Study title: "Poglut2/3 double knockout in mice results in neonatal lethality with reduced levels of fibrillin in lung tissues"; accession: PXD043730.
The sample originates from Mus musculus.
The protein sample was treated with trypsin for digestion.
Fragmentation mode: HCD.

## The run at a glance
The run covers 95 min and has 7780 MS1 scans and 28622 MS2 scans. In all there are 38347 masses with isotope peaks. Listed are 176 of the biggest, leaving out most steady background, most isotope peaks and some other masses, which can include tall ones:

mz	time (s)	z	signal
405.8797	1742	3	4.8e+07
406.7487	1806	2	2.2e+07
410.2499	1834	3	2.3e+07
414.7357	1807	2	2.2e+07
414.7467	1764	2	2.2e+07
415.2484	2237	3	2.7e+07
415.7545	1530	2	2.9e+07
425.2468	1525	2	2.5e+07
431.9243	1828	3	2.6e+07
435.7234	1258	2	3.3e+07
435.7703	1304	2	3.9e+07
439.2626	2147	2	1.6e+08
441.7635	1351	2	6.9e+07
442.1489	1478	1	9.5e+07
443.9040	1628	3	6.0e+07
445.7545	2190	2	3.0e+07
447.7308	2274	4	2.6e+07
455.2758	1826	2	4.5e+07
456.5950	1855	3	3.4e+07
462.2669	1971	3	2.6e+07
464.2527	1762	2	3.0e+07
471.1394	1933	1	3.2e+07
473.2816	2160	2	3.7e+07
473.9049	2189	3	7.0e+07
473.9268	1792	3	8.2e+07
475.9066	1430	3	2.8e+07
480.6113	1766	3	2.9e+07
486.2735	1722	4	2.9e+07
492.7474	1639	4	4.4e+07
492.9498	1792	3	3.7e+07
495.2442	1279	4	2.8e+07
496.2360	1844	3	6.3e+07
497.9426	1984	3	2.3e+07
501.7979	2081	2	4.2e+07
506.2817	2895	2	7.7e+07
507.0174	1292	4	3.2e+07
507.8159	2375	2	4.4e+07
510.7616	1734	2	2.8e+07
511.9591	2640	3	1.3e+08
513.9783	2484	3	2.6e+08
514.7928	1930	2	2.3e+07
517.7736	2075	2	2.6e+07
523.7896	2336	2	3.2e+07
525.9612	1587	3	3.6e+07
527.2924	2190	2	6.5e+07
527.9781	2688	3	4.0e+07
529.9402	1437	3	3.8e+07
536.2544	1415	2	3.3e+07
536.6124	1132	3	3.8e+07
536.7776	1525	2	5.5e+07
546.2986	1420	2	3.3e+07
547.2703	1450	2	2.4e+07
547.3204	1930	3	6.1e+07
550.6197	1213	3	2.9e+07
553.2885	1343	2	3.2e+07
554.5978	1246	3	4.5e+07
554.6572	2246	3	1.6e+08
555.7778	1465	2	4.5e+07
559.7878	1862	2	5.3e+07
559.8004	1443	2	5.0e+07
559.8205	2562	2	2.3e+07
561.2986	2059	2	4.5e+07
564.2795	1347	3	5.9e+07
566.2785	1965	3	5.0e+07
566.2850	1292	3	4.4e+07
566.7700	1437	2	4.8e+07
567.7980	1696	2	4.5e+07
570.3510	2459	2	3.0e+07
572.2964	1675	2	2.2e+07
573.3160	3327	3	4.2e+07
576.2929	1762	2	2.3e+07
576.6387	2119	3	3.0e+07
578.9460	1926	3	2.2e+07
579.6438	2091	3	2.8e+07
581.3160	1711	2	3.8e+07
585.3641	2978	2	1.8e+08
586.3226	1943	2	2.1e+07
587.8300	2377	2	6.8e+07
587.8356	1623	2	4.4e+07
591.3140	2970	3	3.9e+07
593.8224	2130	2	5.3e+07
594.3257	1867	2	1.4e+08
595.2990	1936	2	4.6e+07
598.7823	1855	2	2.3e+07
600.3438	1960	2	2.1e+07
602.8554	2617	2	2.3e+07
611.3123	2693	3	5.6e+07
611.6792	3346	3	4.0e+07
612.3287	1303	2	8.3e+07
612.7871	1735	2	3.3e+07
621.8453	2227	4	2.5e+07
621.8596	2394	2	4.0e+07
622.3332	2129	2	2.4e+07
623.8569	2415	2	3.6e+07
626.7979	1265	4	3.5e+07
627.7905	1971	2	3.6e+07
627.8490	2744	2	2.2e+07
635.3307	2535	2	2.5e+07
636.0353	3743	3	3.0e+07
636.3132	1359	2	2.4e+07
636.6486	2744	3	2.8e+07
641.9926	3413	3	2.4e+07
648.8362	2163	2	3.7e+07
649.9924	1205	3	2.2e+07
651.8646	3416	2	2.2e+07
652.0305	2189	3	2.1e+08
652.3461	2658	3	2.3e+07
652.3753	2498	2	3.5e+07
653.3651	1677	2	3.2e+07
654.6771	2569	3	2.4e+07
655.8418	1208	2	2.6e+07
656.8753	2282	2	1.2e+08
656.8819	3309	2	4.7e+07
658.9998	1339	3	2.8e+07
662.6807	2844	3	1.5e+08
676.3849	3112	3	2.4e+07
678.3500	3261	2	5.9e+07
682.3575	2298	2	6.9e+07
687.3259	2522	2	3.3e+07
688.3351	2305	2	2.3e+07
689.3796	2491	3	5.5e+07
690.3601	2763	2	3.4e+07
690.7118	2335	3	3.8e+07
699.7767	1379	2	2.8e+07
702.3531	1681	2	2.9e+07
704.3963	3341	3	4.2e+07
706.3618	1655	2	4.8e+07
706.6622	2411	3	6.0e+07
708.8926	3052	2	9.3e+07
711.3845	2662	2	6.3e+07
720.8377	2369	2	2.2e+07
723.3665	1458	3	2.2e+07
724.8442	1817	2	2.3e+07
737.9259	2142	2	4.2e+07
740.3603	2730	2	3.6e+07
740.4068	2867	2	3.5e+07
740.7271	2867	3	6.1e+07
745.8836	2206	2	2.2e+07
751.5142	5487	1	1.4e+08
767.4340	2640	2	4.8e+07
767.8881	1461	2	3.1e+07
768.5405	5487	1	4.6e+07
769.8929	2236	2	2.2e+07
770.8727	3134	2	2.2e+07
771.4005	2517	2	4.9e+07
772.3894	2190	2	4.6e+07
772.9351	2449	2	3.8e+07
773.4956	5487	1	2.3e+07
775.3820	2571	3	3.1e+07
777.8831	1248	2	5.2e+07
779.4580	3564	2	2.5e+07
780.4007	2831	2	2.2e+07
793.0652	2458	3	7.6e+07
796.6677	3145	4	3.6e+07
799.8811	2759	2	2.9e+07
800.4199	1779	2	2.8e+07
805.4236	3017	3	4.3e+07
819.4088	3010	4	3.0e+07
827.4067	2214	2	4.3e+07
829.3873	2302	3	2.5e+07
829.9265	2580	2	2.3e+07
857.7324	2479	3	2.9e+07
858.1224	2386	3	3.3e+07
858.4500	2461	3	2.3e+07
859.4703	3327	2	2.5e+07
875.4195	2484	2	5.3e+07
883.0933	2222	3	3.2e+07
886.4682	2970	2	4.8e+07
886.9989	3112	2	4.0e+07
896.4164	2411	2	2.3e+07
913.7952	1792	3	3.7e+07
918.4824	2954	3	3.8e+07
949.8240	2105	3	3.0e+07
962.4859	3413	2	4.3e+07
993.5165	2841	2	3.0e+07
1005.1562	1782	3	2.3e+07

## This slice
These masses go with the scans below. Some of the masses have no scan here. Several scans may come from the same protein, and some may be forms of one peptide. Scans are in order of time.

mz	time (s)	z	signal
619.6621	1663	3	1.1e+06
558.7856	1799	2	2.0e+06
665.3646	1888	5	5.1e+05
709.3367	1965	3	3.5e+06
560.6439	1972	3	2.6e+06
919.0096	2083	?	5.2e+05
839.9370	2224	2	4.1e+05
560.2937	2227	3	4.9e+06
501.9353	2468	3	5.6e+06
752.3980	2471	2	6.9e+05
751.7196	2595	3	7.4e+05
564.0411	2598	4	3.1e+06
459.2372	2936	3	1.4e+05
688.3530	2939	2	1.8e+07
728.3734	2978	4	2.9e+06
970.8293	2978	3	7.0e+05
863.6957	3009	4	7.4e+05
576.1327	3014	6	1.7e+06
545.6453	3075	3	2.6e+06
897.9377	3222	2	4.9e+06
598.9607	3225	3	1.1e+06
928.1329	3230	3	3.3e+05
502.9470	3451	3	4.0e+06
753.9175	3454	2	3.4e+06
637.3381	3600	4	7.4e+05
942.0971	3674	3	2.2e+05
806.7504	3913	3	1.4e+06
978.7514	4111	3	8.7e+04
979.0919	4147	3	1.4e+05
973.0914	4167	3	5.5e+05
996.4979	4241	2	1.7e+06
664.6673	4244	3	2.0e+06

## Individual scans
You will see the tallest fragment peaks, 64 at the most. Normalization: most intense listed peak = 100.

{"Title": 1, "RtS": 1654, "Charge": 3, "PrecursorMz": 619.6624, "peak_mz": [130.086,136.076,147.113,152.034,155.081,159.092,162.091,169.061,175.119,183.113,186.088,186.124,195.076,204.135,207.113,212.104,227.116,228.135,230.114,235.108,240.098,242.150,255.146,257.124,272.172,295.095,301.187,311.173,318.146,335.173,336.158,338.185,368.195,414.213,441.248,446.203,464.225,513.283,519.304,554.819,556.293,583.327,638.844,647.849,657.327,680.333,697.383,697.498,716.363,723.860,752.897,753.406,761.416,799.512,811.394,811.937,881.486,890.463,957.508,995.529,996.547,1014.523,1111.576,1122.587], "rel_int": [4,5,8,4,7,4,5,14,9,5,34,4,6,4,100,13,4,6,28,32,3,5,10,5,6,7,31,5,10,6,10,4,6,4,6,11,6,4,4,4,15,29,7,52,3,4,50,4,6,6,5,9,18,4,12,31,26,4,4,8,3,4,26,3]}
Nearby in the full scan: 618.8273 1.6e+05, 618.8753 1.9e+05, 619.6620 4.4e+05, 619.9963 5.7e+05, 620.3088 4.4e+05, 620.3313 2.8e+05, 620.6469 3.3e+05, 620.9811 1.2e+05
Match: SFTQVEGARPPSTQVPR (99%)
Protein: Matrilin-2 (Matn2, O08746)
Identified fragments:
- y1, 175.119
- y3++, 186.124
- a2, 207.113
- TQ-H2O internal, 212.104
- QV internal, 228.135
- TQ internal, 230.114
- b2, 235.108
- y2-NH3, 255.146
- y2, 272.172
- b3-H2O, 318.146
- b3, 336.158
- EGAR internal, 414.213
- y8++, 441.248
- b4-H2O, 446.203
- y9++, 519.304
- y10++, 554.819
- y11++, 583.327
- y12-H2O++, 638.844
- y12++, 647.849
- y13++, 697.383
- y14-NH3++, 752.897
- y14-NH3++ 13C, 753.406
- y14++, 761.416
- y15++, 811.937
- y8, 881.486

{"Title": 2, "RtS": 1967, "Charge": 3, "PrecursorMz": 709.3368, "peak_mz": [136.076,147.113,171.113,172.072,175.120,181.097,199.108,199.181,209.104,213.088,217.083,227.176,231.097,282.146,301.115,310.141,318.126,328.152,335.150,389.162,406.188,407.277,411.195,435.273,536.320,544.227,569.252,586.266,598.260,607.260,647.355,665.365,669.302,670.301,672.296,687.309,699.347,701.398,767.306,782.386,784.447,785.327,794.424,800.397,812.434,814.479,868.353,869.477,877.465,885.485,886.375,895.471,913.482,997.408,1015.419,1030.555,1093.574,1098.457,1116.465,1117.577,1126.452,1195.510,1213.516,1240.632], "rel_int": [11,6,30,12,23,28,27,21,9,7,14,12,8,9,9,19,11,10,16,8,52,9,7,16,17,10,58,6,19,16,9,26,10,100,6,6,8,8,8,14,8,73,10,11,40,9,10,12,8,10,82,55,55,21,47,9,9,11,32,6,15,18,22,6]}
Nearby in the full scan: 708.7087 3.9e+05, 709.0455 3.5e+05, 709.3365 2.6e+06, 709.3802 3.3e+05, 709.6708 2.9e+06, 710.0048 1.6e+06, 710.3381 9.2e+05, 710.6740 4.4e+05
Match: ILAHTEFTPTETDTYAC[+57.0215]R (99%)
Protein: Beta-2-microglobulin (B2m, P01887)
Identified fragments:
- Y immonium, 136.076
- TP-CO internal, 171.113
- y1, 175.120
- TP-H2O internal, 181.097
- TP internal, 199.108
- a2, 199.181
- AH internal, 209.104
- TE-H2O internal, 213.088
- TD internal, 217.083
- b2, 227.176
- TE internal, 231.097
- PTE-H2O internal, 310.141
- y2-NH3, 318.126
- PTE internal, 328.152
- y2, 335.150
- y3-NH3, 389.162
- y3, 406.188
- a4, 407.277
- b4, 435.273
- b5, 536.320
- PTETD internal, 544.227
- y4, 569.252
- y10-H2O++, 598.260
- y10++, 607.260
- b6-H2O, 647.355
- b6, 665.365
- y5, 670.301
- y6, 785.327
- b7-H2O, 794.424
- b7, 812.434
- a8, 885.485
- y7, 886.375
- b8-H2O, 895.471
- b8, 913.482
- y8-H2O, 997.408
- y8, 1015.419
- b10-H2O, 1093.574
- y9-H2O, 1098.457
- y9, 1116.465
- y10-H2O, 1195.510
- y10, 1213.516
- b11, 1240.632

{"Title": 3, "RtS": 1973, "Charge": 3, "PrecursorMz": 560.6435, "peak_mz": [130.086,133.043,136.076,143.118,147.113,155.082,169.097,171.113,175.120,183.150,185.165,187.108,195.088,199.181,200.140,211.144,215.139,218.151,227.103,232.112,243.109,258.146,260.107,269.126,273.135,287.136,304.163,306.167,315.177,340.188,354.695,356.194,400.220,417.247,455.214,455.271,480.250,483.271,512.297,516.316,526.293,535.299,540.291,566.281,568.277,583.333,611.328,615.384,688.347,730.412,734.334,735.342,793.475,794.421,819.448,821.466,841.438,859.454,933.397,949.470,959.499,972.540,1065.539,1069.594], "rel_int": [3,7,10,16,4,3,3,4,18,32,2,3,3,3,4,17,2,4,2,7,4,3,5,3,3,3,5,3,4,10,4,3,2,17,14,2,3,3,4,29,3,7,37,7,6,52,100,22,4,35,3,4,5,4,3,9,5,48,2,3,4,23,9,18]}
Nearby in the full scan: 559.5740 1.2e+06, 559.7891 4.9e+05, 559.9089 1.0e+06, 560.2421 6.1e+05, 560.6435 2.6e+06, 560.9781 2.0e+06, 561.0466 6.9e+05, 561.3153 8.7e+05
Match: FKTYAPLAFRYFR (85%)
Protein: Phosphatidylinositol 4-phosphate 5-kinase type-1 beta (Pip5k1b, P70181)
Identified fragments:
- Y immonium, 136.076
- AP internal, 169.097
- y1, 175.120
- PL-CO internal, 183.150
- PL internal, 211.144
- b5++, 306.167
- b6++, 354.695
- y8++, 535.299
- b4, 540.291
- b5, 611.328
- b7, 821.466
- y6, 859.454
- y7, 972.540
- y8, 1069.594

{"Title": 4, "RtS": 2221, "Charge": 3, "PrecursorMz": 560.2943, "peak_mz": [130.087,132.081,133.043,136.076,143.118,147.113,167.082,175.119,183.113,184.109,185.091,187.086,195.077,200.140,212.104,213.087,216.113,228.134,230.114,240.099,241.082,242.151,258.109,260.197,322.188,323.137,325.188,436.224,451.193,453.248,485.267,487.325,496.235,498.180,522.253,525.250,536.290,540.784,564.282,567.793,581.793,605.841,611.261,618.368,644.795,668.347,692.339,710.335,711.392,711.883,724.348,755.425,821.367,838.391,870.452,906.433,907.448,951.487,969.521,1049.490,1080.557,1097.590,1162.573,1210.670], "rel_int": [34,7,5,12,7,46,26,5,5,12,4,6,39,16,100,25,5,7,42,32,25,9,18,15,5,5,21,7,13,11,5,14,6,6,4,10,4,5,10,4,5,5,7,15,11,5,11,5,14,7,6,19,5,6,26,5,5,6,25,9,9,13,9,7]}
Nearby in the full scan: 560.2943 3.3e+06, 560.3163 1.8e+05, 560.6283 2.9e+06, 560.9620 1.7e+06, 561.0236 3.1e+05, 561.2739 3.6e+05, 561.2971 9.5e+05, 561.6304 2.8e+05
Match: QEPNLQVDHMNLLK (99%)
Protein: Nucleobindin-1 (Nucb1, Q02819)
Identified fragments:
- y1-NH3, 130.087
- y1, 147.113
- PN-CO internal, 184.109
- NL-CO internal, 200.140
- PN internal, 212.104
- NL internal, 228.134
- a2, 230.114
- b2-H2O, 240.099
- b2-NH3, 241.082
- LQ internal, 242.151
- b2, 258.109
- y2, 260.197
- PNL internal, 325.188
- b4-H2O, 451.193
- PNLQ internal, 453.248
- y8++, 485.267
- y4, 487.325
- HMNL internal, 496.235
- DHMN internal, 498.180
- b9-H2O++, 522.253
- y9-NH3++, 540.784
- b5-H2O, 564.282
- y10++, 605.841
- y5, 618.368
- b11-H2O++, 644.795
- b6-H2O, 692.339
- y12++, 711.392
- y6, 755.425
- y7, 870.452
- b8-H2O, 906.433
- y8, 969.521
- y9-NH3, 1080.557
- y9, 1097.590
- y10, 1210.670

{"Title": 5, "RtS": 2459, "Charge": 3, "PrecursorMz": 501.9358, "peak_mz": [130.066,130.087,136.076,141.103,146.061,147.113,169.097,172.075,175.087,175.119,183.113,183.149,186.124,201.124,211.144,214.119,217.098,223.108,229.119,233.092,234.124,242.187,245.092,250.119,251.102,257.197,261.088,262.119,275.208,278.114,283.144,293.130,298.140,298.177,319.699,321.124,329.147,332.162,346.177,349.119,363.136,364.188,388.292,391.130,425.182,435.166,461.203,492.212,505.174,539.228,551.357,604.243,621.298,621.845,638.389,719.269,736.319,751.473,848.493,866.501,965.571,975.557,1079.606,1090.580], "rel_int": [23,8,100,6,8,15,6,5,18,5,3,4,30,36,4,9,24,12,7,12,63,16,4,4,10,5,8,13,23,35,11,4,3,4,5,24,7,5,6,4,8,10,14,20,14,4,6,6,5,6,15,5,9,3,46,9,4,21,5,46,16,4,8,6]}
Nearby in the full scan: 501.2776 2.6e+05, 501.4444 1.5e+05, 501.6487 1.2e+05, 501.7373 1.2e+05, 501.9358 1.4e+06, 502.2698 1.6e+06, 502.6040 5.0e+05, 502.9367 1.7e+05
Match: NFYNVDISYLKK (99%)
Protein: Cathepsin B (Ctsb, P10605)
Identified fragments:
- y1-NH3, 130.087
- Y immonium, 136.076
- y1, 147.113
- IS-H2O internal, 183.113
- NV-CO internal, 186.124
- IS internal, 201.124
- NV internal, 214.119
- SY-CO internal, 223.108
- DI internal, 229.119
- SY-H2O internal, 233.092
- a2, 234.124
- LK internal, 242.187
- b2-NH3, 245.092
- YN-CO internal, 250.119
- SY internal, 251.102
- y2-H2O, 257.197
- b2, 262.119
- y2, 275.208
- YN internal, 278.114
- y5++, 319.699
- NVD internal, 329.147
- ISY-H2O internal, 346.177
- ISY internal, 364.188
- y3, 388.292
- b3, 425.182
- YNVD internal, 492.212
- b4, 539.228
- y4, 551.357
- y10++, 621.845
- y5, 638.389
- y6, 751.473
- y7-H2O, 848.493
- y7, 866.501
- y8, 965.571
- y9, 1079.606

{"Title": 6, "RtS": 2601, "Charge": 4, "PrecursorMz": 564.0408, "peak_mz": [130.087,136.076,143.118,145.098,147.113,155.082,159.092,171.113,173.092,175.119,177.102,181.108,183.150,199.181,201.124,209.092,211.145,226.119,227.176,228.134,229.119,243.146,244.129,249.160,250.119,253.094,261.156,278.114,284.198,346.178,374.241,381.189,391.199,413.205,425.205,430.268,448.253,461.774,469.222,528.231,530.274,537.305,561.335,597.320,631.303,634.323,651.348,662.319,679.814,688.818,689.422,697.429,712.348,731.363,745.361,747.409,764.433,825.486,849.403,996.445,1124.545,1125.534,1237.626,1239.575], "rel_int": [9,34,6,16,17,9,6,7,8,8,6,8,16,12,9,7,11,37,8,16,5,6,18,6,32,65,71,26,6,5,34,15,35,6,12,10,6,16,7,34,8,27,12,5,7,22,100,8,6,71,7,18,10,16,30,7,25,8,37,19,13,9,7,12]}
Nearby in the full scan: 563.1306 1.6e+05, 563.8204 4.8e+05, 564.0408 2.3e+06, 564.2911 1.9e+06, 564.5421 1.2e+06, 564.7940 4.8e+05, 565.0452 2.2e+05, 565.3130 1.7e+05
Match: HDKPSFHPLSDDLINYINK (99%)
Protein: Cathepsin B (Ctsb, P10605)
Identified fragments:
- y1-NH3, 130.087
- Y immonium, 136.076
- y1, 147.113
- PL-CO internal, 183.150
- LI-CO internal, 199.181
- LS internal, 201.124
- PL internal, 211.145
- LI internal, 227.176
- IN internal, 228.134
- DL internal, 229.119
- y2-H2O, 243.146
- y2-NH3, 244.129
- NY-CO internal, 250.119
- b2, 253.094
- y2, 261.156
- NY internal, 278.114
- y3, 374.241
- b3, 381.189
- INY internal, 391.199
- PLSD internal, 413.205
- b7++, 425.205
- PSFH internal, 469.222
- PLSDD internal, 528.231
- b9++, 530.274
- y4, 537.305
- b11++, 631.303
- y5-NH3, 634.323
- y5, 651.348
- b12-H2O++, 679.814
- b12++, 688.818
- b6, 712.348
- b13++, 745.361
- y6-NH3, 747.409
- y6, 764.433
- b7, 849.403

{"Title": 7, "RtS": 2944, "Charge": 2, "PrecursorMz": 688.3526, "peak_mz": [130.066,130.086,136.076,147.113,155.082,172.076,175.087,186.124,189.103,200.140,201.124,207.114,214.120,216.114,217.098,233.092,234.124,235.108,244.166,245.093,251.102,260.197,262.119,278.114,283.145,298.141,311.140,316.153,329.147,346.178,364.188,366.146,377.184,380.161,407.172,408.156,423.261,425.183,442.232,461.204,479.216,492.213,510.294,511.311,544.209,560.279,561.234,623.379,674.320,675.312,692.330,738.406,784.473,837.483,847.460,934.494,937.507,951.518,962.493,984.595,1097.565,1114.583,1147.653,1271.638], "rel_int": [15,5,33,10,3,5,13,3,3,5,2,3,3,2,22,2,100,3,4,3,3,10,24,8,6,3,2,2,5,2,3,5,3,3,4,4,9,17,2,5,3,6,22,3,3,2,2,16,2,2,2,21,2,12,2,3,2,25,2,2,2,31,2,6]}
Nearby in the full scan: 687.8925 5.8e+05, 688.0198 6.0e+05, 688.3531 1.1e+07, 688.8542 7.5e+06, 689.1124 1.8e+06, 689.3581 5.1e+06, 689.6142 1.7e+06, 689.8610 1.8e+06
Compared with scan 5, the neutral mass is about 128.09 Da lighter. Shared peaks include that scan's b2, b3 and y1. Shifted by that mass: that scan's y3 to 260.197 (y2 here), y4 to 423.261 (y3 here), y5 to 510.294 (y4 here), y6 to 623.379 (y5 here), y7 to 738.406 (y6 here).
Match: NFYNVDISYLK (99%)
Protein: Cathepsin B (Ctsb, P10605)
Identified fragments:
- y1-NH3, 130.086
- Y immonium, 136.076
- y1, 147.113
- NV-CO internal, 186.124
- IS internal, 201.124
- NV internal, 214.120
- SY-H2O internal, 233.092
- a2, 234.124
- b2-NH3, 245.093
- SY internal, 251.102
- y2, 260.197
- b2, 262.119
- YN internal, 278.114
- FY-CO internal, 283.145
- DIS-H2O internal, 298.141
- FY internal, 311.140
- DIS internal, 316.153
- NVD internal, 329.147
- ISY-H2O internal, 346.178
- ISY internal, 364.188
- YNV internal, 377.184
- b3-H2O, 407.172
- b3-NH3, 408.156
- y3, 423.261
- b3, 425.183
- NVDI internal, 442.232
- DISY internal, 479.216
- YNVD internal, 492.213
- y4, 510.294
- y5, 623.379
- y6, 738.406
- y7, 837.483
- y8-NH3, 934.494
- y8, 951.518
- y9-NH3, 1097.565
- y9, 1114.583

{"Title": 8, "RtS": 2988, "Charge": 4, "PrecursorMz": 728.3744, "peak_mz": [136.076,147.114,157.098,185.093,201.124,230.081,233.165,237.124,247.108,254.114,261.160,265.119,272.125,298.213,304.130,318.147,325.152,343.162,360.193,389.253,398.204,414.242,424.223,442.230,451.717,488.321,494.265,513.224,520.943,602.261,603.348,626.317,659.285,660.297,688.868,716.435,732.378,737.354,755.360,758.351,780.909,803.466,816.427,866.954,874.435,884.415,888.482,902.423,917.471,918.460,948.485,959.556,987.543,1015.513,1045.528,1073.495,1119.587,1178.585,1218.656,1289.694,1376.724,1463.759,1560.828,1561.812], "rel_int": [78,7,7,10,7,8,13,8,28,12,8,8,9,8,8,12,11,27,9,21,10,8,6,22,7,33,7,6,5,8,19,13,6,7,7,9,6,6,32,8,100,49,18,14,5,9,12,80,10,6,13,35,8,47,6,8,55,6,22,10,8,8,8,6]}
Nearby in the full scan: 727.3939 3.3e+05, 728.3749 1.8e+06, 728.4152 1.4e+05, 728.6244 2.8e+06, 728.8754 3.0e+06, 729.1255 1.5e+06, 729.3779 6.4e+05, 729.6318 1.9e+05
Match: GPDKDIEFIYTAPSSAVC[+57.0215]GVSLDVGGKK (99%)
Protein: Metalloproteinase inhibitor 2 (Timp2, P25785)
Identified fragments:
- Y immonium, 136.076
- y1, 147.114
- GV internal, 157.098
- PS internal, 185.093
- SL internal, 201.124
- FI-CO internal, 233.165
- YT-CO internal, 237.124
- YT-H2O internal, 247.108
- PSS-H2O internal, 254.114
- FI internal, 261.160
- YT internal, 265.119
- PSS internal, 272.125
- APSS internal, 343.162
- y4, 389.253
- b4, 398.204
- FIY internal, 424.223
- PSSAV internal, 442.230
- b8++, 451.717
- y5, 488.321
- y16+++, 520.943
- PSSAVC[+57.0215] internal, 602.261
- y6, 603.348
- b6, 626.317
- y14++, 688.868
- y7, 716.435
- y15++, 732.378
- b7-H2O, 737.354
- b7, 755.360
- y16++, 780.909
- y8, 803.466
- y17++, 816.427
- y18++, 866.954
- a8, 874.435
- b8-H2O, 884.415
- b8, 902.423
- y19++, 948.485
- y10, 959.556
- b9, 1015.513
- y11, 1119.587
- b10, 1178.585
- y12, 1218.656
- y13, 1289.694
- y14, 1376.724
- y15, 1463.759

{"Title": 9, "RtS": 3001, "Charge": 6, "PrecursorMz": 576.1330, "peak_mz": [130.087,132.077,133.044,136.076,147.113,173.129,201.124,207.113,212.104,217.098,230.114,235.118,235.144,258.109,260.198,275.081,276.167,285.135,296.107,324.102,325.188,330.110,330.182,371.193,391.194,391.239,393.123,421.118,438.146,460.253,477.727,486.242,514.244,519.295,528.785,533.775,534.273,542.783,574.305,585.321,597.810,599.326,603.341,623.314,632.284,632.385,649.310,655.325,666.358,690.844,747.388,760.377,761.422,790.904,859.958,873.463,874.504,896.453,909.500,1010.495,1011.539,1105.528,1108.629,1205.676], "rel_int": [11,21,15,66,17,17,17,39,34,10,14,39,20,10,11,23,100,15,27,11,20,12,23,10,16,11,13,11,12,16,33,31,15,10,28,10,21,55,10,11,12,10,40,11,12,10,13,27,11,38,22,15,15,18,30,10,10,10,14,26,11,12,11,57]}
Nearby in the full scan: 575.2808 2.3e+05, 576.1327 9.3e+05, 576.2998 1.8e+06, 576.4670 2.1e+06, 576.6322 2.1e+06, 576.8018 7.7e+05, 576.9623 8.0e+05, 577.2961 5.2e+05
Match: HPPENGKPNILNC[+57.0215]YVTQFHPPHIEIQMLK (99%)
Protein: Beta-2-microglobulin (B2m, P01887)
Identified fragments:
- y1-NH3, 130.087
- C(cam) immonium, 133.044
- Y immonium, 136.076
- y1, 147.113
- VT-CO internal, 173.129
- VT internal, 201.124
- PN internal, 212.104
- TQ internal, 230.114
- b2, 235.118
- y2, 260.198
- NC[+57.0215] internal, 275.081
- FH internal, 285.135
- C[+57.0215]Y-CO internal, 296.107
- C[+57.0215]Y internal, 324.102
- PNI internal, 325.188
- EIQ internal, 371.193
- y3, 391.239
- NC[+57.0215]Y internal, 438.146
- b9-NH3++, 477.727
- b9++, 486.242
- TQFH internal, 514.244
- y4, 519.295
- b10-H2O++, 533.775
- b10-NH3++, 534.273
- b10++, 542.783
- PPHIE internal, 574.305
- b11++, 599.326
- y10++, 603.341
- PPENGK internal, 623.314
- b6, 632.284
- y5, 632.385
- b7, 760.377
- y6, 761.422
- y14++, 859.958
- y7, 874.504
- y15++, 909.500
- y9, 1108.629
- y10, 1205.676

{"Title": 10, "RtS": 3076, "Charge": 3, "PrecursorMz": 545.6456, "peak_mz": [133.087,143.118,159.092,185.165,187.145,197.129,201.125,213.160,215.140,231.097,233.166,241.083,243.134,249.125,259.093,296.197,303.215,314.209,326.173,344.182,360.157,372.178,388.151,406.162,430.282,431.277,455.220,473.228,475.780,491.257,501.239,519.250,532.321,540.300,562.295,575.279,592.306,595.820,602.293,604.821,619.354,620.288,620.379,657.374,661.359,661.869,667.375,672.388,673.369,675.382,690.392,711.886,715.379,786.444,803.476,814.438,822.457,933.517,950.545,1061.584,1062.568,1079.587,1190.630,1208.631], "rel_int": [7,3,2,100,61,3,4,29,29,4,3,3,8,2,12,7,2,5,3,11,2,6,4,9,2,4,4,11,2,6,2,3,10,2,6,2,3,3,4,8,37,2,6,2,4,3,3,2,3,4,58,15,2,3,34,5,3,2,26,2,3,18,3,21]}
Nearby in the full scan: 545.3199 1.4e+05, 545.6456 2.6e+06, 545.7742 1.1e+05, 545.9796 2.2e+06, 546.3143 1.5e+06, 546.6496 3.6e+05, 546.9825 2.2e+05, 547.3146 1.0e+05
Match: LVTLEEFLASTQRK (99%)
Protein: Nucleobindin-1 (Nucb1, Q02819)
Identified fragments:
- a2, 185.165
- TL-CO internal, 187.145
- TL-H2O internal, 197.129
- VT internal, 201.125
- b2, 213.160
- TL internal, 215.140
- EE-CO internal, 231.097
- EE-H2O internal, 241.083
- LE internal, 243.134
- EE internal, 259.093
- b3-H2O, 296.197
- y2, 303.215
- b3, 314.209
- TLE-H2O internal, 326.173
- TLE internal, 344.182
- LEE internal, 372.178
- EEF-H2O internal, 388.151
- EEF internal, 406.162
- y3, 431.277
- TLEE internal, 473.228
- y8++, 475.780
- LEEF internal, 519.250
- y4, 532.321
- y9++, 540.300
- y10++, 604.821
- y5, 619.354
- y11++, 661.359
- b6-H2O, 667.375
- y6-H2O, 672.388
- y6-NH3, 673.369
- y6, 690.392
- y12++, 711.886
- y7-NH3, 786.444
- y7, 803.476
- b7-H2O, 814.438
- y8-NH3, 933.517
- y8, 950.545
- y9-H2O, 1061.584
- y9-NH3, 1062.568
- y9, 1079.587
- y10-H2O, 1190.630
- y10, 1208.631

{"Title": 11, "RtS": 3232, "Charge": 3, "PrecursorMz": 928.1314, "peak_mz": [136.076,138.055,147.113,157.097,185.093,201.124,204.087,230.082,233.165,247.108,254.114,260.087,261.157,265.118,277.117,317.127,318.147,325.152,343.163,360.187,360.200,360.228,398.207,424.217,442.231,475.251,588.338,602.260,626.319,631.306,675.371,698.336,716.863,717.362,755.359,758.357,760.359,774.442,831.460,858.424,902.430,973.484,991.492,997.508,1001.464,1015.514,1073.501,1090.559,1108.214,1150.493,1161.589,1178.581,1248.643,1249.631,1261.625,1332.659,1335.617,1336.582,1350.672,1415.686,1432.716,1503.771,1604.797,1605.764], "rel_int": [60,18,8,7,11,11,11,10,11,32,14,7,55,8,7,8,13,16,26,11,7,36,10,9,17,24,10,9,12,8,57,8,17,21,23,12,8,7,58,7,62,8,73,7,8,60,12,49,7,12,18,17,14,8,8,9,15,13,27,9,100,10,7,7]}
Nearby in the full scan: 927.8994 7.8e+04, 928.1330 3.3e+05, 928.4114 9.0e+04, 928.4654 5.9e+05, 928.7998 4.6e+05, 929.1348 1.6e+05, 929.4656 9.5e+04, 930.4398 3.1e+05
Relative to scan 8, this peptide measures about 128.10 Da lighter. Recurring here: that scan's b4, b6, b7, b8, b9, b10 and y1. Shifted by that mass: scan 8's y4 to 261.157 (y3 here), y5 to 360.228 (y4 here), y6 to 475.251 (y5 here), y7 to 588.338 (y6 here), y8 to 675.371 (y7 here).
Match: GPDKDIEFIYTAPSSAVC[+57.0215]GVSLDVGGK (99%)
Protein: Metalloproteinase inhibitor 2 (Timp2, P25785)
Identified fragments:
- Y immonium, 136.076
- y1, 147.113
- GV internal, 157.097
- PS internal, 185.093
- SL internal, 201.124
- YT-H2O internal, 247.108
- y3, 261.157
- YT internal, 265.118
- VC[+57.0215]G internal, 317.127
- APSS internal, 343.163
- y4, 360.228
- b4, 398.207
- PSSAV internal, 442.231
- y5, 475.251
- y6, 588.338
- PSSAVC[+57.0215] internal, 602.260
- b6, 626.319
- b11-H2O++, 631.306
- y7, 675.371
- PDKDIE internal, 698.336
- y15++, 716.863
- y15++ 13C, 717.362
- b7, 755.359
- y8, 774.442
- y9, 831.460
- b8, 902.430
- y10-H2O, 973.484
- y10, 991.492
- b9-H2O, 997.508
- b9, 1015.514
- y11, 1090.559
- y12, 1161.589
- b10, 1178.581
- y13, 1248.643
- b24++, 1261.625
- b12-H2O, 1332.659
- b12, 1350.672
- y15-NH3, 1415.686
- y15, 1432.716
- y16, 1503.771
- y17, 1604.797

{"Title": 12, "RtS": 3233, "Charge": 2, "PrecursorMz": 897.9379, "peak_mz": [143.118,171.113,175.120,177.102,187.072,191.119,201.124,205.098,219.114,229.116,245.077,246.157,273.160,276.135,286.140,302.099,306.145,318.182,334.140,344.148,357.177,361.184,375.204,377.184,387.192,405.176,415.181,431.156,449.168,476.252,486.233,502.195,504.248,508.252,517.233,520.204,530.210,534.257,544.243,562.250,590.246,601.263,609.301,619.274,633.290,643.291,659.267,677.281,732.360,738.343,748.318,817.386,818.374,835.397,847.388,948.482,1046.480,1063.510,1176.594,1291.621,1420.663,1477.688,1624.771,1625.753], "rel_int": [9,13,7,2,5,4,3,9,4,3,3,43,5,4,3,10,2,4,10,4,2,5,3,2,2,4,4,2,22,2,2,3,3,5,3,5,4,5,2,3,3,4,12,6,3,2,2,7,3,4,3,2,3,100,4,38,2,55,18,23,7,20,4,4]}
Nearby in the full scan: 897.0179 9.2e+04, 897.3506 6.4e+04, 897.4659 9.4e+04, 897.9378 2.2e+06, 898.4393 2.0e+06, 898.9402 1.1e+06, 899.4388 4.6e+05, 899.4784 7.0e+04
Match: VAFGEDIDLPETFDAR (99%)
Protein: Cathepsin B (Ctsb, P10605)
Identified fragments:
- a2, 143.118
- b2, 171.113
- y1, 175.120
- FG-CO internal, 177.102
- GE internal, 187.072
- AF-CO internal, 191.119
- FG internal, 205.098
- AF internal, 219.114
- ED internal, 245.077
- y2, 246.157
- AFG internal, 276.135
- GED internal, 302.099
- b3, 318.182
- FGE internal, 334.140
- DID internal, 344.148
- y3, 361.184
- b4, 375.204
- AFGE internal, 405.176
- GEDI internal, 415.181
- FGED internal, 449.168
- a5, 476.252
- b5-H2O, 486.233
- b5, 504.248
- y4, 508.252
- PETFD internal, 590.246
- b6-H2O, 601.263
- y5, 609.301
- b6, 619.274
- b7, 732.360
- y6, 738.343
- y7-H2O, 817.386
- y7-NH3, 818.374
- y7, 835.397
- b8, 847.388
- y8, 948.482
- y9-NH3, 1046.480
- y9, 1063.510
- y10, 1176.594
- y11, 1291.621
- y12, 1420.663
- y13, 1477.688

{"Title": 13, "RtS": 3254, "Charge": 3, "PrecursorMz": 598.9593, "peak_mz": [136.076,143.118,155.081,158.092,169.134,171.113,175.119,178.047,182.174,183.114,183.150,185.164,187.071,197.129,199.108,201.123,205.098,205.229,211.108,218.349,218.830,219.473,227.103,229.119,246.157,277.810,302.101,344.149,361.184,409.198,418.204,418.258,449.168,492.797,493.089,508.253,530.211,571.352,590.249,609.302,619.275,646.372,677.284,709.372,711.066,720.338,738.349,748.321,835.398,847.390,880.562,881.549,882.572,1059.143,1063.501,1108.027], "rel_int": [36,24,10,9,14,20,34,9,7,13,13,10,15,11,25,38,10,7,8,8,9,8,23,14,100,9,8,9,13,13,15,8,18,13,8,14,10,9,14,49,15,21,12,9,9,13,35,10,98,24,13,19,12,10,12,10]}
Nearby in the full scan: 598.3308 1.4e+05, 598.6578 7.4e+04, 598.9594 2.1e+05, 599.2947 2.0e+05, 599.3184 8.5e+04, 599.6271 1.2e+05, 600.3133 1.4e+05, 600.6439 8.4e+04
The same neutral mass as scan 12, at another charge and at about the same time. Shared peaks include that scan's y1, y2, y3, y4, y5, y6, y7 and y9.
Match: VAFGEDIDLPETFDAR (99%)
Protein: Cathepsin B (Ctsb, P10605)
Identified fragments:
- a2, 143.118
- y1-NH3, 158.092
- b2, 171.113
- y1, 175.119
- GE internal, 187.071
- PE-CO internal, 199.108
- DI-CO internal, 201.123
- FG internal, 205.098
- PE internal, 227.103
- DI internal, 229.119
- y2, 246.157
- GED internal, 302.101
- DID internal, 344.149
- y3, 361.184
- y7-H2O++, 409.198
- y7++, 418.204
- FGED internal, 449.168
- y4, 508.253
- PETFD internal, 590.249
- y5, 609.302
- b6, 619.275
- y6-H2O, 720.338
- y6, 738.349
- y7, 835.398
- b8, 847.390
- y9, 1063.501

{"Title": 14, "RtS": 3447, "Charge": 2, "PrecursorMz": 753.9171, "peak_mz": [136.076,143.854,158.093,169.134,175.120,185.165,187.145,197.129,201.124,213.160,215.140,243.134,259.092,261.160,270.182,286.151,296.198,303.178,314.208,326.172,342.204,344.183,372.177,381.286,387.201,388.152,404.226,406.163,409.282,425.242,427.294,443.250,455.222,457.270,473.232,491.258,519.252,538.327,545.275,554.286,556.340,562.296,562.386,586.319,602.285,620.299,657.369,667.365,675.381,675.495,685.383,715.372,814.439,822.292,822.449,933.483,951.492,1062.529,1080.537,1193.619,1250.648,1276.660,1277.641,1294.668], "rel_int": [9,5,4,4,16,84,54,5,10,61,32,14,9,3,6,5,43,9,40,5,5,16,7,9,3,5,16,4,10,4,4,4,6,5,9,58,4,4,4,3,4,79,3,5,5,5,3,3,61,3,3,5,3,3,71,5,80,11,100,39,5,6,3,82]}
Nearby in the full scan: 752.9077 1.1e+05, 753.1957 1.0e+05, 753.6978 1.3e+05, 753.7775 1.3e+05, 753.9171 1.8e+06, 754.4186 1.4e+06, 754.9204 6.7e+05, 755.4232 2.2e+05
Compared with scan 10, this peptide measures about 128.10 Da lighter. Recurring here: scan 10's b2 and b3. Shifted by that mass: scan 10's y2 to 175.120 (y1 here), y3 to 303.178 (y2 here), y4 to 404.226 (y3 here), y5 to 491.258 (y4 here), y6 to 562.296 (y5 here).
Match: LVTLEEFLASTQR (99%)
Protein: Nucleobindin-1 (Nucb1, Q02819)
Identified fragments:
- y1-NH3, 158.093
- y1, 175.120
- a2, 185.165
- TL-CO internal, 187.145
- TL-H2O internal, 197.129
- VT internal, 201.124
- b2, 213.160
- TL internal, 215.140
- LE internal, 243.134
- EE internal, 259.092
- FL internal, 261.160
- y2-NH3, 286.151
- b3-H2O, 296.198
- y2, 303.178
- b3, 314.208
- TLE-H2O internal, 326.172
- TLE internal, 344.183
- LEE internal, 372.177
- y3-NH3, 387.201
- EEF-H2O internal, 388.152
- y3, 404.226
- EEF internal, 406.163
- b4-H2O, 409.282
- b4, 427.294
- VTLE internal, 443.250
- y4, 491.258
- b5-H2O, 538.327
- y5-NH3, 545.275
- b5, 556.340
- y5, 562.296
- y6-H2O, 657.369
- b6-H2O, 667.365
- y6, 675.381
- b6, 685.383
- b7-H2O, 814.439
- y7, 822.449
- y8-H2O, 933.483
- y8, 951.492
- y9-H2O, 1062.529
- y9, 1080.537
- y10, 1193.619
- y11-H2O, 1276.660
- y11-NH3, 1277.641
- y11, 1294.668

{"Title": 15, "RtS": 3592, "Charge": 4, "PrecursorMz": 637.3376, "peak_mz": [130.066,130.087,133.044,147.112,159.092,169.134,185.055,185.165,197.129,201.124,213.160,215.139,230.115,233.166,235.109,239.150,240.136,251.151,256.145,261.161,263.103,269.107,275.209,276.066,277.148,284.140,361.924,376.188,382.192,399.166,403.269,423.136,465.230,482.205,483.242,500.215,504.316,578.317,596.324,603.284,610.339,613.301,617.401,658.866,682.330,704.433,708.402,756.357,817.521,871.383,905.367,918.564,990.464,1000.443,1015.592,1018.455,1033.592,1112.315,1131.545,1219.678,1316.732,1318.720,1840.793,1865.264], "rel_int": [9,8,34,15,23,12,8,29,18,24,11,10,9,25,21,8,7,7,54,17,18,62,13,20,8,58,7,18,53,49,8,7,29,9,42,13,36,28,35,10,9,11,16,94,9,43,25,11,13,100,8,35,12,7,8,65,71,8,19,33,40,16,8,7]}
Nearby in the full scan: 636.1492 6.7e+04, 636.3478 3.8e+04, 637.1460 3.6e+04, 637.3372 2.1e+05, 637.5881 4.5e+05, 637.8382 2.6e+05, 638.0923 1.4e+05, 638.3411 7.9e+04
Match: MHITLC[+57.0215]DFIVPWDTLSITQKK (98%)
Protein: Metalloproteinase inhibitor 2 (Timp2, P25785)
Identified fragments:
- y1-NH3, 130.087
- C(cam) immonium, 133.044
- y1, 147.112
- W immonium, 159.092
- VP-CO internal, 169.134
- IV-CO internal, 185.165
- VP internal, 197.129
- LS internal, 201.124
- IV internal, 213.160
- IT internal, 215.139
- TQ internal, 230.115
- FI-CO internal, 233.166
- DF-CO internal, 235.109
- HI internal, 251.151
- PW-CO internal, 256.145
- FI internal, 261.161
- DF internal, 263.103
- b2, 269.107
- y2, 275.209
- C[+57.0215]D internal, 276.066
- PW internal, 284.140
- DFI internal, 376.188
- b3, 382.192
- PWD internal, 399.166
- y3, 403.269
- C[+57.0215]DF internal, 423.136
- b4-H2O, 465.230
- b4, 483.242
- PWDT internal, 500.215
- y4, 504.316
- b5-H2O, 578.317
- b5, 596.324
- y10++, 610.339
- PWDTL internal, 613.301
- y5, 617.401
- y11++, 658.866
- y6, 704.433
- y12++, 708.402
- b6, 756.357
- y7, 817.521
- b7, 871.383
- y8, 918.564
- a8, 990.464
- b8-H2O, 1000.443
- y9-H2O, 1015.592
- b8, 1018.455
- y9, 1033.592
- b9, 1131.545
- y10, 1219.678
- y11, 1316.732

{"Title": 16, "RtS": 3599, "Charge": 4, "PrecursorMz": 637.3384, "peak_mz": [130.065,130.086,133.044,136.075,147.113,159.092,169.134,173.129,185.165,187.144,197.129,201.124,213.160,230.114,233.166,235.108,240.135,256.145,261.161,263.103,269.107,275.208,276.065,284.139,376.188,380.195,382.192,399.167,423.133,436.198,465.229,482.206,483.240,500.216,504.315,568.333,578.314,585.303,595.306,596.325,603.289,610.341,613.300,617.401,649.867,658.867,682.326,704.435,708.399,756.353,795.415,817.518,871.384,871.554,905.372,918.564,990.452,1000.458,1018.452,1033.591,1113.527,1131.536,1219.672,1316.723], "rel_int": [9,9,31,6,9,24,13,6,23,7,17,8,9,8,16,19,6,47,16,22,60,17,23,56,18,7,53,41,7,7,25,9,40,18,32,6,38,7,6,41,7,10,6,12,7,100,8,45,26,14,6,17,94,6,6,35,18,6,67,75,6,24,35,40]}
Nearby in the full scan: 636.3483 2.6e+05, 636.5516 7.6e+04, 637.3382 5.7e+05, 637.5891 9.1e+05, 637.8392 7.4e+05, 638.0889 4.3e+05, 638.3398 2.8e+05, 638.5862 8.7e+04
The same precursor as scan 15 and at about the same time. Recurring here: that scan's y7, y8, y9, y10, y10++, y11, y11++ and y12++.
Match: MHITLC[+57.0215]DFIVPWDTLSITQKK (98%)
Protein: Metalloproteinase inhibitor 2 (Timp2, P25785)
Identified fragments:
- y1-NH3, 130.086
- C(cam) immonium, 133.044
- y1, 147.113
- W immonium, 159.092
- VP-CO internal, 169.134
- LS-CO internal, 173.129
- IV-CO internal, 185.165
- VP internal, 197.129
- LS internal, 201.124
- IV internal, 213.160
- TQ internal, 230.114
- FI-CO internal, 233.166
- DF-CO internal, 235.108
- PW-CO internal, 256.145
- FI internal, 261.161
- DF internal, 263.103
- b2, 269.107
- y2, 275.208
- C[+57.0215]D internal, 276.065
- PW internal, 284.139
- DFI internal, 376.188
- b3, 382.192
- PWD internal, 399.167
- C[+57.0215]DF internal, 423.133
- b7++, 436.198
- b4-H2O, 465.229
- b4, 483.240
- PWDT internal, 500.216
- y4, 504.315
- a5, 568.333
- b5-H2O, 578.314
- b5, 596.325
- y10++, 610.341
- PWDTL internal, 613.300
- y5, 617.401
- y11-H2O++, 649.867
- y11++, 658.867
- y6, 704.435
- y12++, 708.399
- b6, 756.353
- y7, 817.518
- b7, 871.384
- y8, 918.564
- a8, 990.452
- b8, 1018.452
- y9, 1033.591
- b9-H2O, 1113.527
- b9, 1131.536
- y10, 1219.672
- y11, 1316.723

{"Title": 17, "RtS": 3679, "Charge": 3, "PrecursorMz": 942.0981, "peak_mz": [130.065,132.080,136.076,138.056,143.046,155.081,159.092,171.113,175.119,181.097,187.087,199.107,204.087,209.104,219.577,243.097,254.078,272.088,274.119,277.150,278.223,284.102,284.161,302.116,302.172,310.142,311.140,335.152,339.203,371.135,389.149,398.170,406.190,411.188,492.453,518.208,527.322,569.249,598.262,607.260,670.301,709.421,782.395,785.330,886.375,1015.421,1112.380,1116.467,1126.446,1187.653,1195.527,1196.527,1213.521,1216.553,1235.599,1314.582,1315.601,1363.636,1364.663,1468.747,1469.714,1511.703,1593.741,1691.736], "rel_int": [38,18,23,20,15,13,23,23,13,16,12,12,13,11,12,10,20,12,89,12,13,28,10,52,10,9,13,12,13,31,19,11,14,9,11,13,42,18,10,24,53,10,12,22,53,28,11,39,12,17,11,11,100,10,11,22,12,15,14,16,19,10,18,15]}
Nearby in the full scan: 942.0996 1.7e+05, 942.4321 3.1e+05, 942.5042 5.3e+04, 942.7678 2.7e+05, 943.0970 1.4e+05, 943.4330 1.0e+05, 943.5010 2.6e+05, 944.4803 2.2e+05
Compared with scan 2, this peptide measures about 698.28 Da heavier. Shared peaks include scan 2's y4, y5, y6, y7, y8, y9, y10 and y10++. Shifted by that mass: scan 2's b6 to 1363.636 (b11 here).
Match: DWSFYILAHTEFTPTETDTYAC[+57.0215]R (99%)
Protein: Beta-2-microglobulin (B2m, P01887)
Identified fragments:
- Y immonium, 136.076
- W immonium, 159.092
- TP-CO internal, 171.113
- y1, 175.119
- TP-H2O internal, 181.097
- TP internal, 199.107
- AH internal, 209.104
- a2, 274.119
- b2-H2O, 284.102
- b2, 302.116
- FY internal, 311.140
- y2, 335.152
- b3-H2O, 371.135
- b3, 389.149
- SFY internal, 398.170
- y3, 406.190
- b4-H2O, 518.208
- y4, 569.249
- y10-H2O++, 598.262
- y10++, 607.260
- y5, 670.301
- y6, 785.330
- y7, 886.375
- y8, 1015.421
- y9, 1116.467
- y10-H2O, 1195.527
- y10-H2O 13C, 1196.527
- y10, 1213.521
- y11, 1314.582
- b11, 1363.636
- b13-H2O, 1593.741
- y14, 1691.736

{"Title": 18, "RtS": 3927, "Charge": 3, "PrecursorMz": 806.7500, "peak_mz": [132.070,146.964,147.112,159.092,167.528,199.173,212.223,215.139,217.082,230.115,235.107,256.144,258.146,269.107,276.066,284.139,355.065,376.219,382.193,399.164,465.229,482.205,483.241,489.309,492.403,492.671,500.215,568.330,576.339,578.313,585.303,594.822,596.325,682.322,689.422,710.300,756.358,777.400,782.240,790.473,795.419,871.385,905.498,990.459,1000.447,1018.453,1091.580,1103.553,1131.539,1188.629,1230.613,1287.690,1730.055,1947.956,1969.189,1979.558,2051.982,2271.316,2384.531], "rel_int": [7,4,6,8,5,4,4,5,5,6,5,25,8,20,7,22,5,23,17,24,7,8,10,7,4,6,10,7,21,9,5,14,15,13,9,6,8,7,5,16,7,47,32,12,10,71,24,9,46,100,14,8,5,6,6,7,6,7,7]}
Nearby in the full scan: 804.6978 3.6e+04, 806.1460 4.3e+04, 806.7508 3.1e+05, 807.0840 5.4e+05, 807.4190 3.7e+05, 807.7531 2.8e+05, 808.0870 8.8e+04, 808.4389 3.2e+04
Against scan 15, the neutral mass is about 128.09 Da lighter. The peaks in common include that scan's b3, b4, b5, b6, b7, b8, b9 and y1. Shifted by that mass: scan 15's y4 to 376.219 (y3 here), y5 to 489.309 (y4 here), y6 to 576.339 (y5 here), y7 to 689.422 (y6 here), y8 to 790.473 (y7 here).
Match: MHITLC[+57.0215]DFIVPWDTLSITQK (99%)
Protein: Metalloproteinase inhibitor 2 (Timp2, P25785)
Identified fragments:
- y1, 147.112
- W immonium, 159.092
- IT internal, 215.139
- DT internal, 217.082
- TQ internal, 230.115
- PW-CO internal, 256.144
- y2-NH3, 258.146
- b2, 269.107
- C[+57.0215]D internal, 276.066
- PW internal, 284.139
- y3, 376.219
- b3, 382.193
- b4-H2O, 465.229
- b4, 483.241
- y4, 489.309
- PWDT internal, 500.215
- a5, 568.330
- y5, 576.339
- b5-H2O, 578.313
- y10++, 594.822
- b5, 596.325
- y6, 689.422
- b6, 756.358
- y7, 790.473
- b7, 871.385
- y8, 905.498
- a8, 990.459
- b8-H2O, 1000.447
- b8, 1018.453
- y9, 1091.580
- b9, 1131.539
- y10, 1188.629
- b10, 1230.613
- y11, 1287.690

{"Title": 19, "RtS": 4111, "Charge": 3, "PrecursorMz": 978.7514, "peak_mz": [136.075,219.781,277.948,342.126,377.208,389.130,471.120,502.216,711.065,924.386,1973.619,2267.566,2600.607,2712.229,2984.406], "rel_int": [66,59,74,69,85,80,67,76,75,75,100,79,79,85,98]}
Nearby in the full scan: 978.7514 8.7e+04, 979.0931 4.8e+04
Match: C[+57.0215]PMIPC[+57.0215]YISSPDEC[+57.0215]LWM[+15.9949]DWVTEK at M+1 (45%); else C[+57.0215]PMIP[+15.9949]C[+57.0215]YISSPDEC[+57.0215]LWMDWVTEK at M+1 (5%); else C[+57.0215]PMIPC[+57.0215]YISSP[+15.9949]DEC[+57.0215]LWMDWVTEK at M+1 (5%)
Protein: Metalloproteinase inhibitor 2 (Timp2, P25785), if the peptide is right
Identified fragments for the leading candidate:
- Y immonium, 136.075
- y3, 377.208
- b3, 389.130
- b4, 502.216

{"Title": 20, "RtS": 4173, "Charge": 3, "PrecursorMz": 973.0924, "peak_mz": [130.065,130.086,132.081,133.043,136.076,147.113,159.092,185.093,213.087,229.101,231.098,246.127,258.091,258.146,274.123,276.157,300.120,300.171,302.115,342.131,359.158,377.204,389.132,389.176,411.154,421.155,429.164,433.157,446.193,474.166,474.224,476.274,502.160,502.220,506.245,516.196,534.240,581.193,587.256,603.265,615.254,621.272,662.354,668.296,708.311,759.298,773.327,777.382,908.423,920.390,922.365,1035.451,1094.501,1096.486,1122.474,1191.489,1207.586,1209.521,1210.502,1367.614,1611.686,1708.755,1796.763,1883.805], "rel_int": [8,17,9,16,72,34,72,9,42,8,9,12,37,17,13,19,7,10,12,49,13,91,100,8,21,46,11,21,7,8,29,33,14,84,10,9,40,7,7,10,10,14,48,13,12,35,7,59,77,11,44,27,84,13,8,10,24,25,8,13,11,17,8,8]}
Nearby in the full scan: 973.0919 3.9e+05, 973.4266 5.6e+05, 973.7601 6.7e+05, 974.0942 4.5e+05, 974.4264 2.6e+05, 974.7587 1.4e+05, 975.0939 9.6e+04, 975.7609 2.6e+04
Match: C[+57.0215]PMIPC[+57.0215]YISSPDEC[+57.0215]LWMDWVTEK (99%)
Protein: Metalloproteinase inhibitor 2 (Timp2, P25785)
Identified fragments:
- y1-NH3, 130.086
- a1, 133.043
- Y immonium, 136.076
- y1, 147.113
- W immonium, 159.092
- SP internal, 185.093
- PD internal, 213.087
- PM internal, 229.101
- TE internal, 231.098
- C[+57.0215]L-CO internal, 246.127
- b2, 258.091
- y2-H2O, 258.146
- C[+57.0215]L internal, 274.123
- y2, 276.157
- SPD internal, 300.120
- LW internal, 300.171
- DW internal, 302.115
- PDE internal, 342.131
- y3, 377.204
- b3, 389.132
- PC[+57.0215]Y internal, 421.155
- SPDE internal, 429.164
- WMD internal, 433.157
- a4, 474.224
- y4, 476.274
- PDEC[+57.0215] internal, 502.160
- b4, 502.220
- IPC[+57.0215]Y internal, 534.240
- PC[+57.0215]YIS internal, 621.272
- y5, 662.354
- b6, 759.298
- y6, 777.382
- y7, 908.423
- b7, 922.365
- b8, 1035.451
- y8, 1094.501
- b9, 1122.474
- y9, 1207.586
- b10, 1209.521
- y10, 1367.614
- y12, 1611.686
- y13, 1708.755

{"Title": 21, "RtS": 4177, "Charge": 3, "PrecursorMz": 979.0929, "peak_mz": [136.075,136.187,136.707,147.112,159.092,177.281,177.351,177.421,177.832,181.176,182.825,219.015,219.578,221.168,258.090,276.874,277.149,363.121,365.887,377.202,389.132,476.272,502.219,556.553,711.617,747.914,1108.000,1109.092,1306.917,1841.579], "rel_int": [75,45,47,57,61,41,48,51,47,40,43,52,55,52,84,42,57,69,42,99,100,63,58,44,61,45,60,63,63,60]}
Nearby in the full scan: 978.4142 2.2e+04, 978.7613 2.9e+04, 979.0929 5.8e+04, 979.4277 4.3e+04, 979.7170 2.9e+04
Match: C[+57.0215]PMIPC[+57.0215]YISSPDEC[+57.0215]LWM[+15.9949]DWVTEK at M+2 (75%)
Protein: Metalloproteinase inhibitor 2 (Timp2, P25785), if the peptide is right
Identified fragments:
- Y immonium, 136.075
- y1, 147.112
- W immonium, 159.092
- b2, 258.090
- y3, 377.202
- b3, 389.132
- y4, 476.272
- b4, 502.219

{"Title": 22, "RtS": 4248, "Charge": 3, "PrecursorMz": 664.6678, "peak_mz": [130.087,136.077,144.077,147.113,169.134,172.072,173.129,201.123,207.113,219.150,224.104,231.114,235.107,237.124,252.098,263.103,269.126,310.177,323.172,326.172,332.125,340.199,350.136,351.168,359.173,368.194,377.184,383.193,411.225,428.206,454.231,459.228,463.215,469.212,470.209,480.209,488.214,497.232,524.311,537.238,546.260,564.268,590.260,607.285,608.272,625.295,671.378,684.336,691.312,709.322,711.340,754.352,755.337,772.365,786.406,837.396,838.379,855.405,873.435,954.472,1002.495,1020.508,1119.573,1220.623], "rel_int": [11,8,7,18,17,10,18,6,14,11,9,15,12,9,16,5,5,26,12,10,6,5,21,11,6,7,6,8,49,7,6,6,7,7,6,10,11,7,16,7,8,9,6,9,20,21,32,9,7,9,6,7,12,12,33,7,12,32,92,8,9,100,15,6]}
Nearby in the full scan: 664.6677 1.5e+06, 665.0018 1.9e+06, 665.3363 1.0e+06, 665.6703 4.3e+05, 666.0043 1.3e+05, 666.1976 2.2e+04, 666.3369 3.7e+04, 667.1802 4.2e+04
Match: NGPVEGAFTVFSDFLTYK (99%)
Protein: Cathepsin B (Ctsb, P10605)
Identified fragments:
- y1-NH3, 130.087
- Y immonium, 136.077
- a2, 144.077
- y1, 147.113
- b2, 172.072
- TV-CO internal, 173.129
- TV internal, 201.123
- FS-CO internal, 207.113
- FS internal, 235.107
- b3-NH3, 252.098
- DF internal, 263.103
- b3, 269.126
- y2, 310.177
- PVE internal, 326.172
- FSD-H2O internal, 332.125
- a4, 340.199
- FSD internal, 350.136
- b4-NH3, 351.168
- b4, 368.194
- GAFT internal, 377.184
- GPVE internal, 383.193
- y3, 411.225
- PVEGA internal, 454.231
- b5-NH3, 480.209
- b5, 497.232
- y4, 524.311
- b7-H2O, 607.285
- b7-NH3, 608.272
- b7, 625.295
- y5, 671.378
- b8-H2O, 754.352
- b8-NH3, 755.337
- b8, 772.365
- y6, 786.406
- b9-H2O, 855.405
- y7, 873.435
- b10-H2O, 954.472
- y8-H2O, 1002.495
- y8, 1020.508
- y9, 1119.573
- y10, 1220.623

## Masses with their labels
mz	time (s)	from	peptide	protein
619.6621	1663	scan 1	SFTQVEGARPPSTQVPR	Matn2
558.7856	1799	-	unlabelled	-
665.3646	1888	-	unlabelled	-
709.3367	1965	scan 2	ILAHTEFTPTETDTYAC[+57.0215]R	B2m
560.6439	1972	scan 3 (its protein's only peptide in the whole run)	FKTYAPLAFRYFR	Pip5k1b (rests on one peptide)
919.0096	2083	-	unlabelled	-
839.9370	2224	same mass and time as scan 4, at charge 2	QEPNLQVDHMNLLK	Nucb1
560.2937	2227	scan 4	QEPNLQVDHMNLLK	Nucb1
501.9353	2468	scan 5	NFYNVDISYLKK	Ctsb
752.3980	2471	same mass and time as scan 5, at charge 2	NFYNVDISYLKK	Ctsb
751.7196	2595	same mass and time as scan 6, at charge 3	HDKPSFHPLSDDLINYINK	Ctsb
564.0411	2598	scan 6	HDKPSFHPLSDDLINYINK	Ctsb
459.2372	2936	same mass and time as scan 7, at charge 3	NFYNVDISYLK	Ctsb
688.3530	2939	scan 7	NFYNVDISYLK	Ctsb
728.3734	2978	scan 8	GPDKDIEFIYTAPSSAVC[+57.0215]GVSLDVGGKK	Timp2
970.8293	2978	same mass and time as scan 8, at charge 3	GPDKDIEFIYTAPSSAVC[+57.0215]GVSLDVGGKK	Timp2
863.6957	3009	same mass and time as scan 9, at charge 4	HPPENGKPNILNC[+57.0215]YVTQFHPPHIEIQMLK	B2m
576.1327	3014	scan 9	HPPENGKPNILNC[+57.0215]YVTQFHPPHIEIQMLK	B2m
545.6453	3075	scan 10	LVTLEEFLASTQRK	Nucb1
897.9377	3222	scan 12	VAFGEDIDLPETFDAR	Ctsb
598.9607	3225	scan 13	VAFGEDIDLPETFDAR	Ctsb
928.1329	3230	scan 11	GPDKDIEFIYTAPSSAVC[+57.0215]GVSLDVGGK	Timp2
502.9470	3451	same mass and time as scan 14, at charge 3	LVTLEEFLASTQR	Nucb1
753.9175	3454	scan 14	LVTLEEFLASTQR	Nucb1
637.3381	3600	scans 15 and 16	MHITLC[+57.0215]DFIVPWDTLSITQKK	Timp2
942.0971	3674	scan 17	DWSFYILAHTEFTPTETDTYAC[+57.0215]R	B2m
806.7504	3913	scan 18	MHITLC[+57.0215]DFIVPWDTLSITQK	Timp2
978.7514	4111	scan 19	C[+57.0215]PMIPC[+57.0215]YISSPDEC[+57.0215]LWM[+15.9949]DWVTEK at M+1 (only a guess)	Timp2, if the peptide is right
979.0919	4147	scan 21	C[+57.0215]PMIPC[+57.0215]YISSPDEC[+57.0215]LWM[+15.9949]DWVTEK at M+2 (uncertain)	Timp2, if the peptide is right
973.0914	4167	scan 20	C[+57.0215]PMIPC[+57.0215]YISSPDEC[+57.0215]LWMDWVTEK	Timp2
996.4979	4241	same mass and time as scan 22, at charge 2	NGPVEGAFTVFSDFLTYK	Ctsb
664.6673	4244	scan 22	NGPVEGAFTVFSDFLTYK	Ctsb

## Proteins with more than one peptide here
- Scans 2, 9 and 17: 3 peptides of Beta-2-microglobulin (B2m, P01887). These scans cover residues 33-61 and 79-101 of its 119 residues.
- Scans 4, 10 and 14: 3 peptides of Nucleobindin-1 (Nucb1, Q02819). These scans cover residues 122-135 and 310-323 of its 459 residues.
- Scans 5, 6, 7, 12, 13 and 22: 5 peptides of Cathepsin B (Ctsb, P10605). These scans cover residues 18-36, 46-57, 72-87 and 246-263 of its 339 residues.
- Scans 8, 11, 15, 16, 18 and 20: 5 peptides of Metalloproteinase inhibitor 2 (Timp2, P25785). These scans cover residues 81-108, 122-142 and 159-181 of its 220 residues. Scans 19 and 21 may belong here too.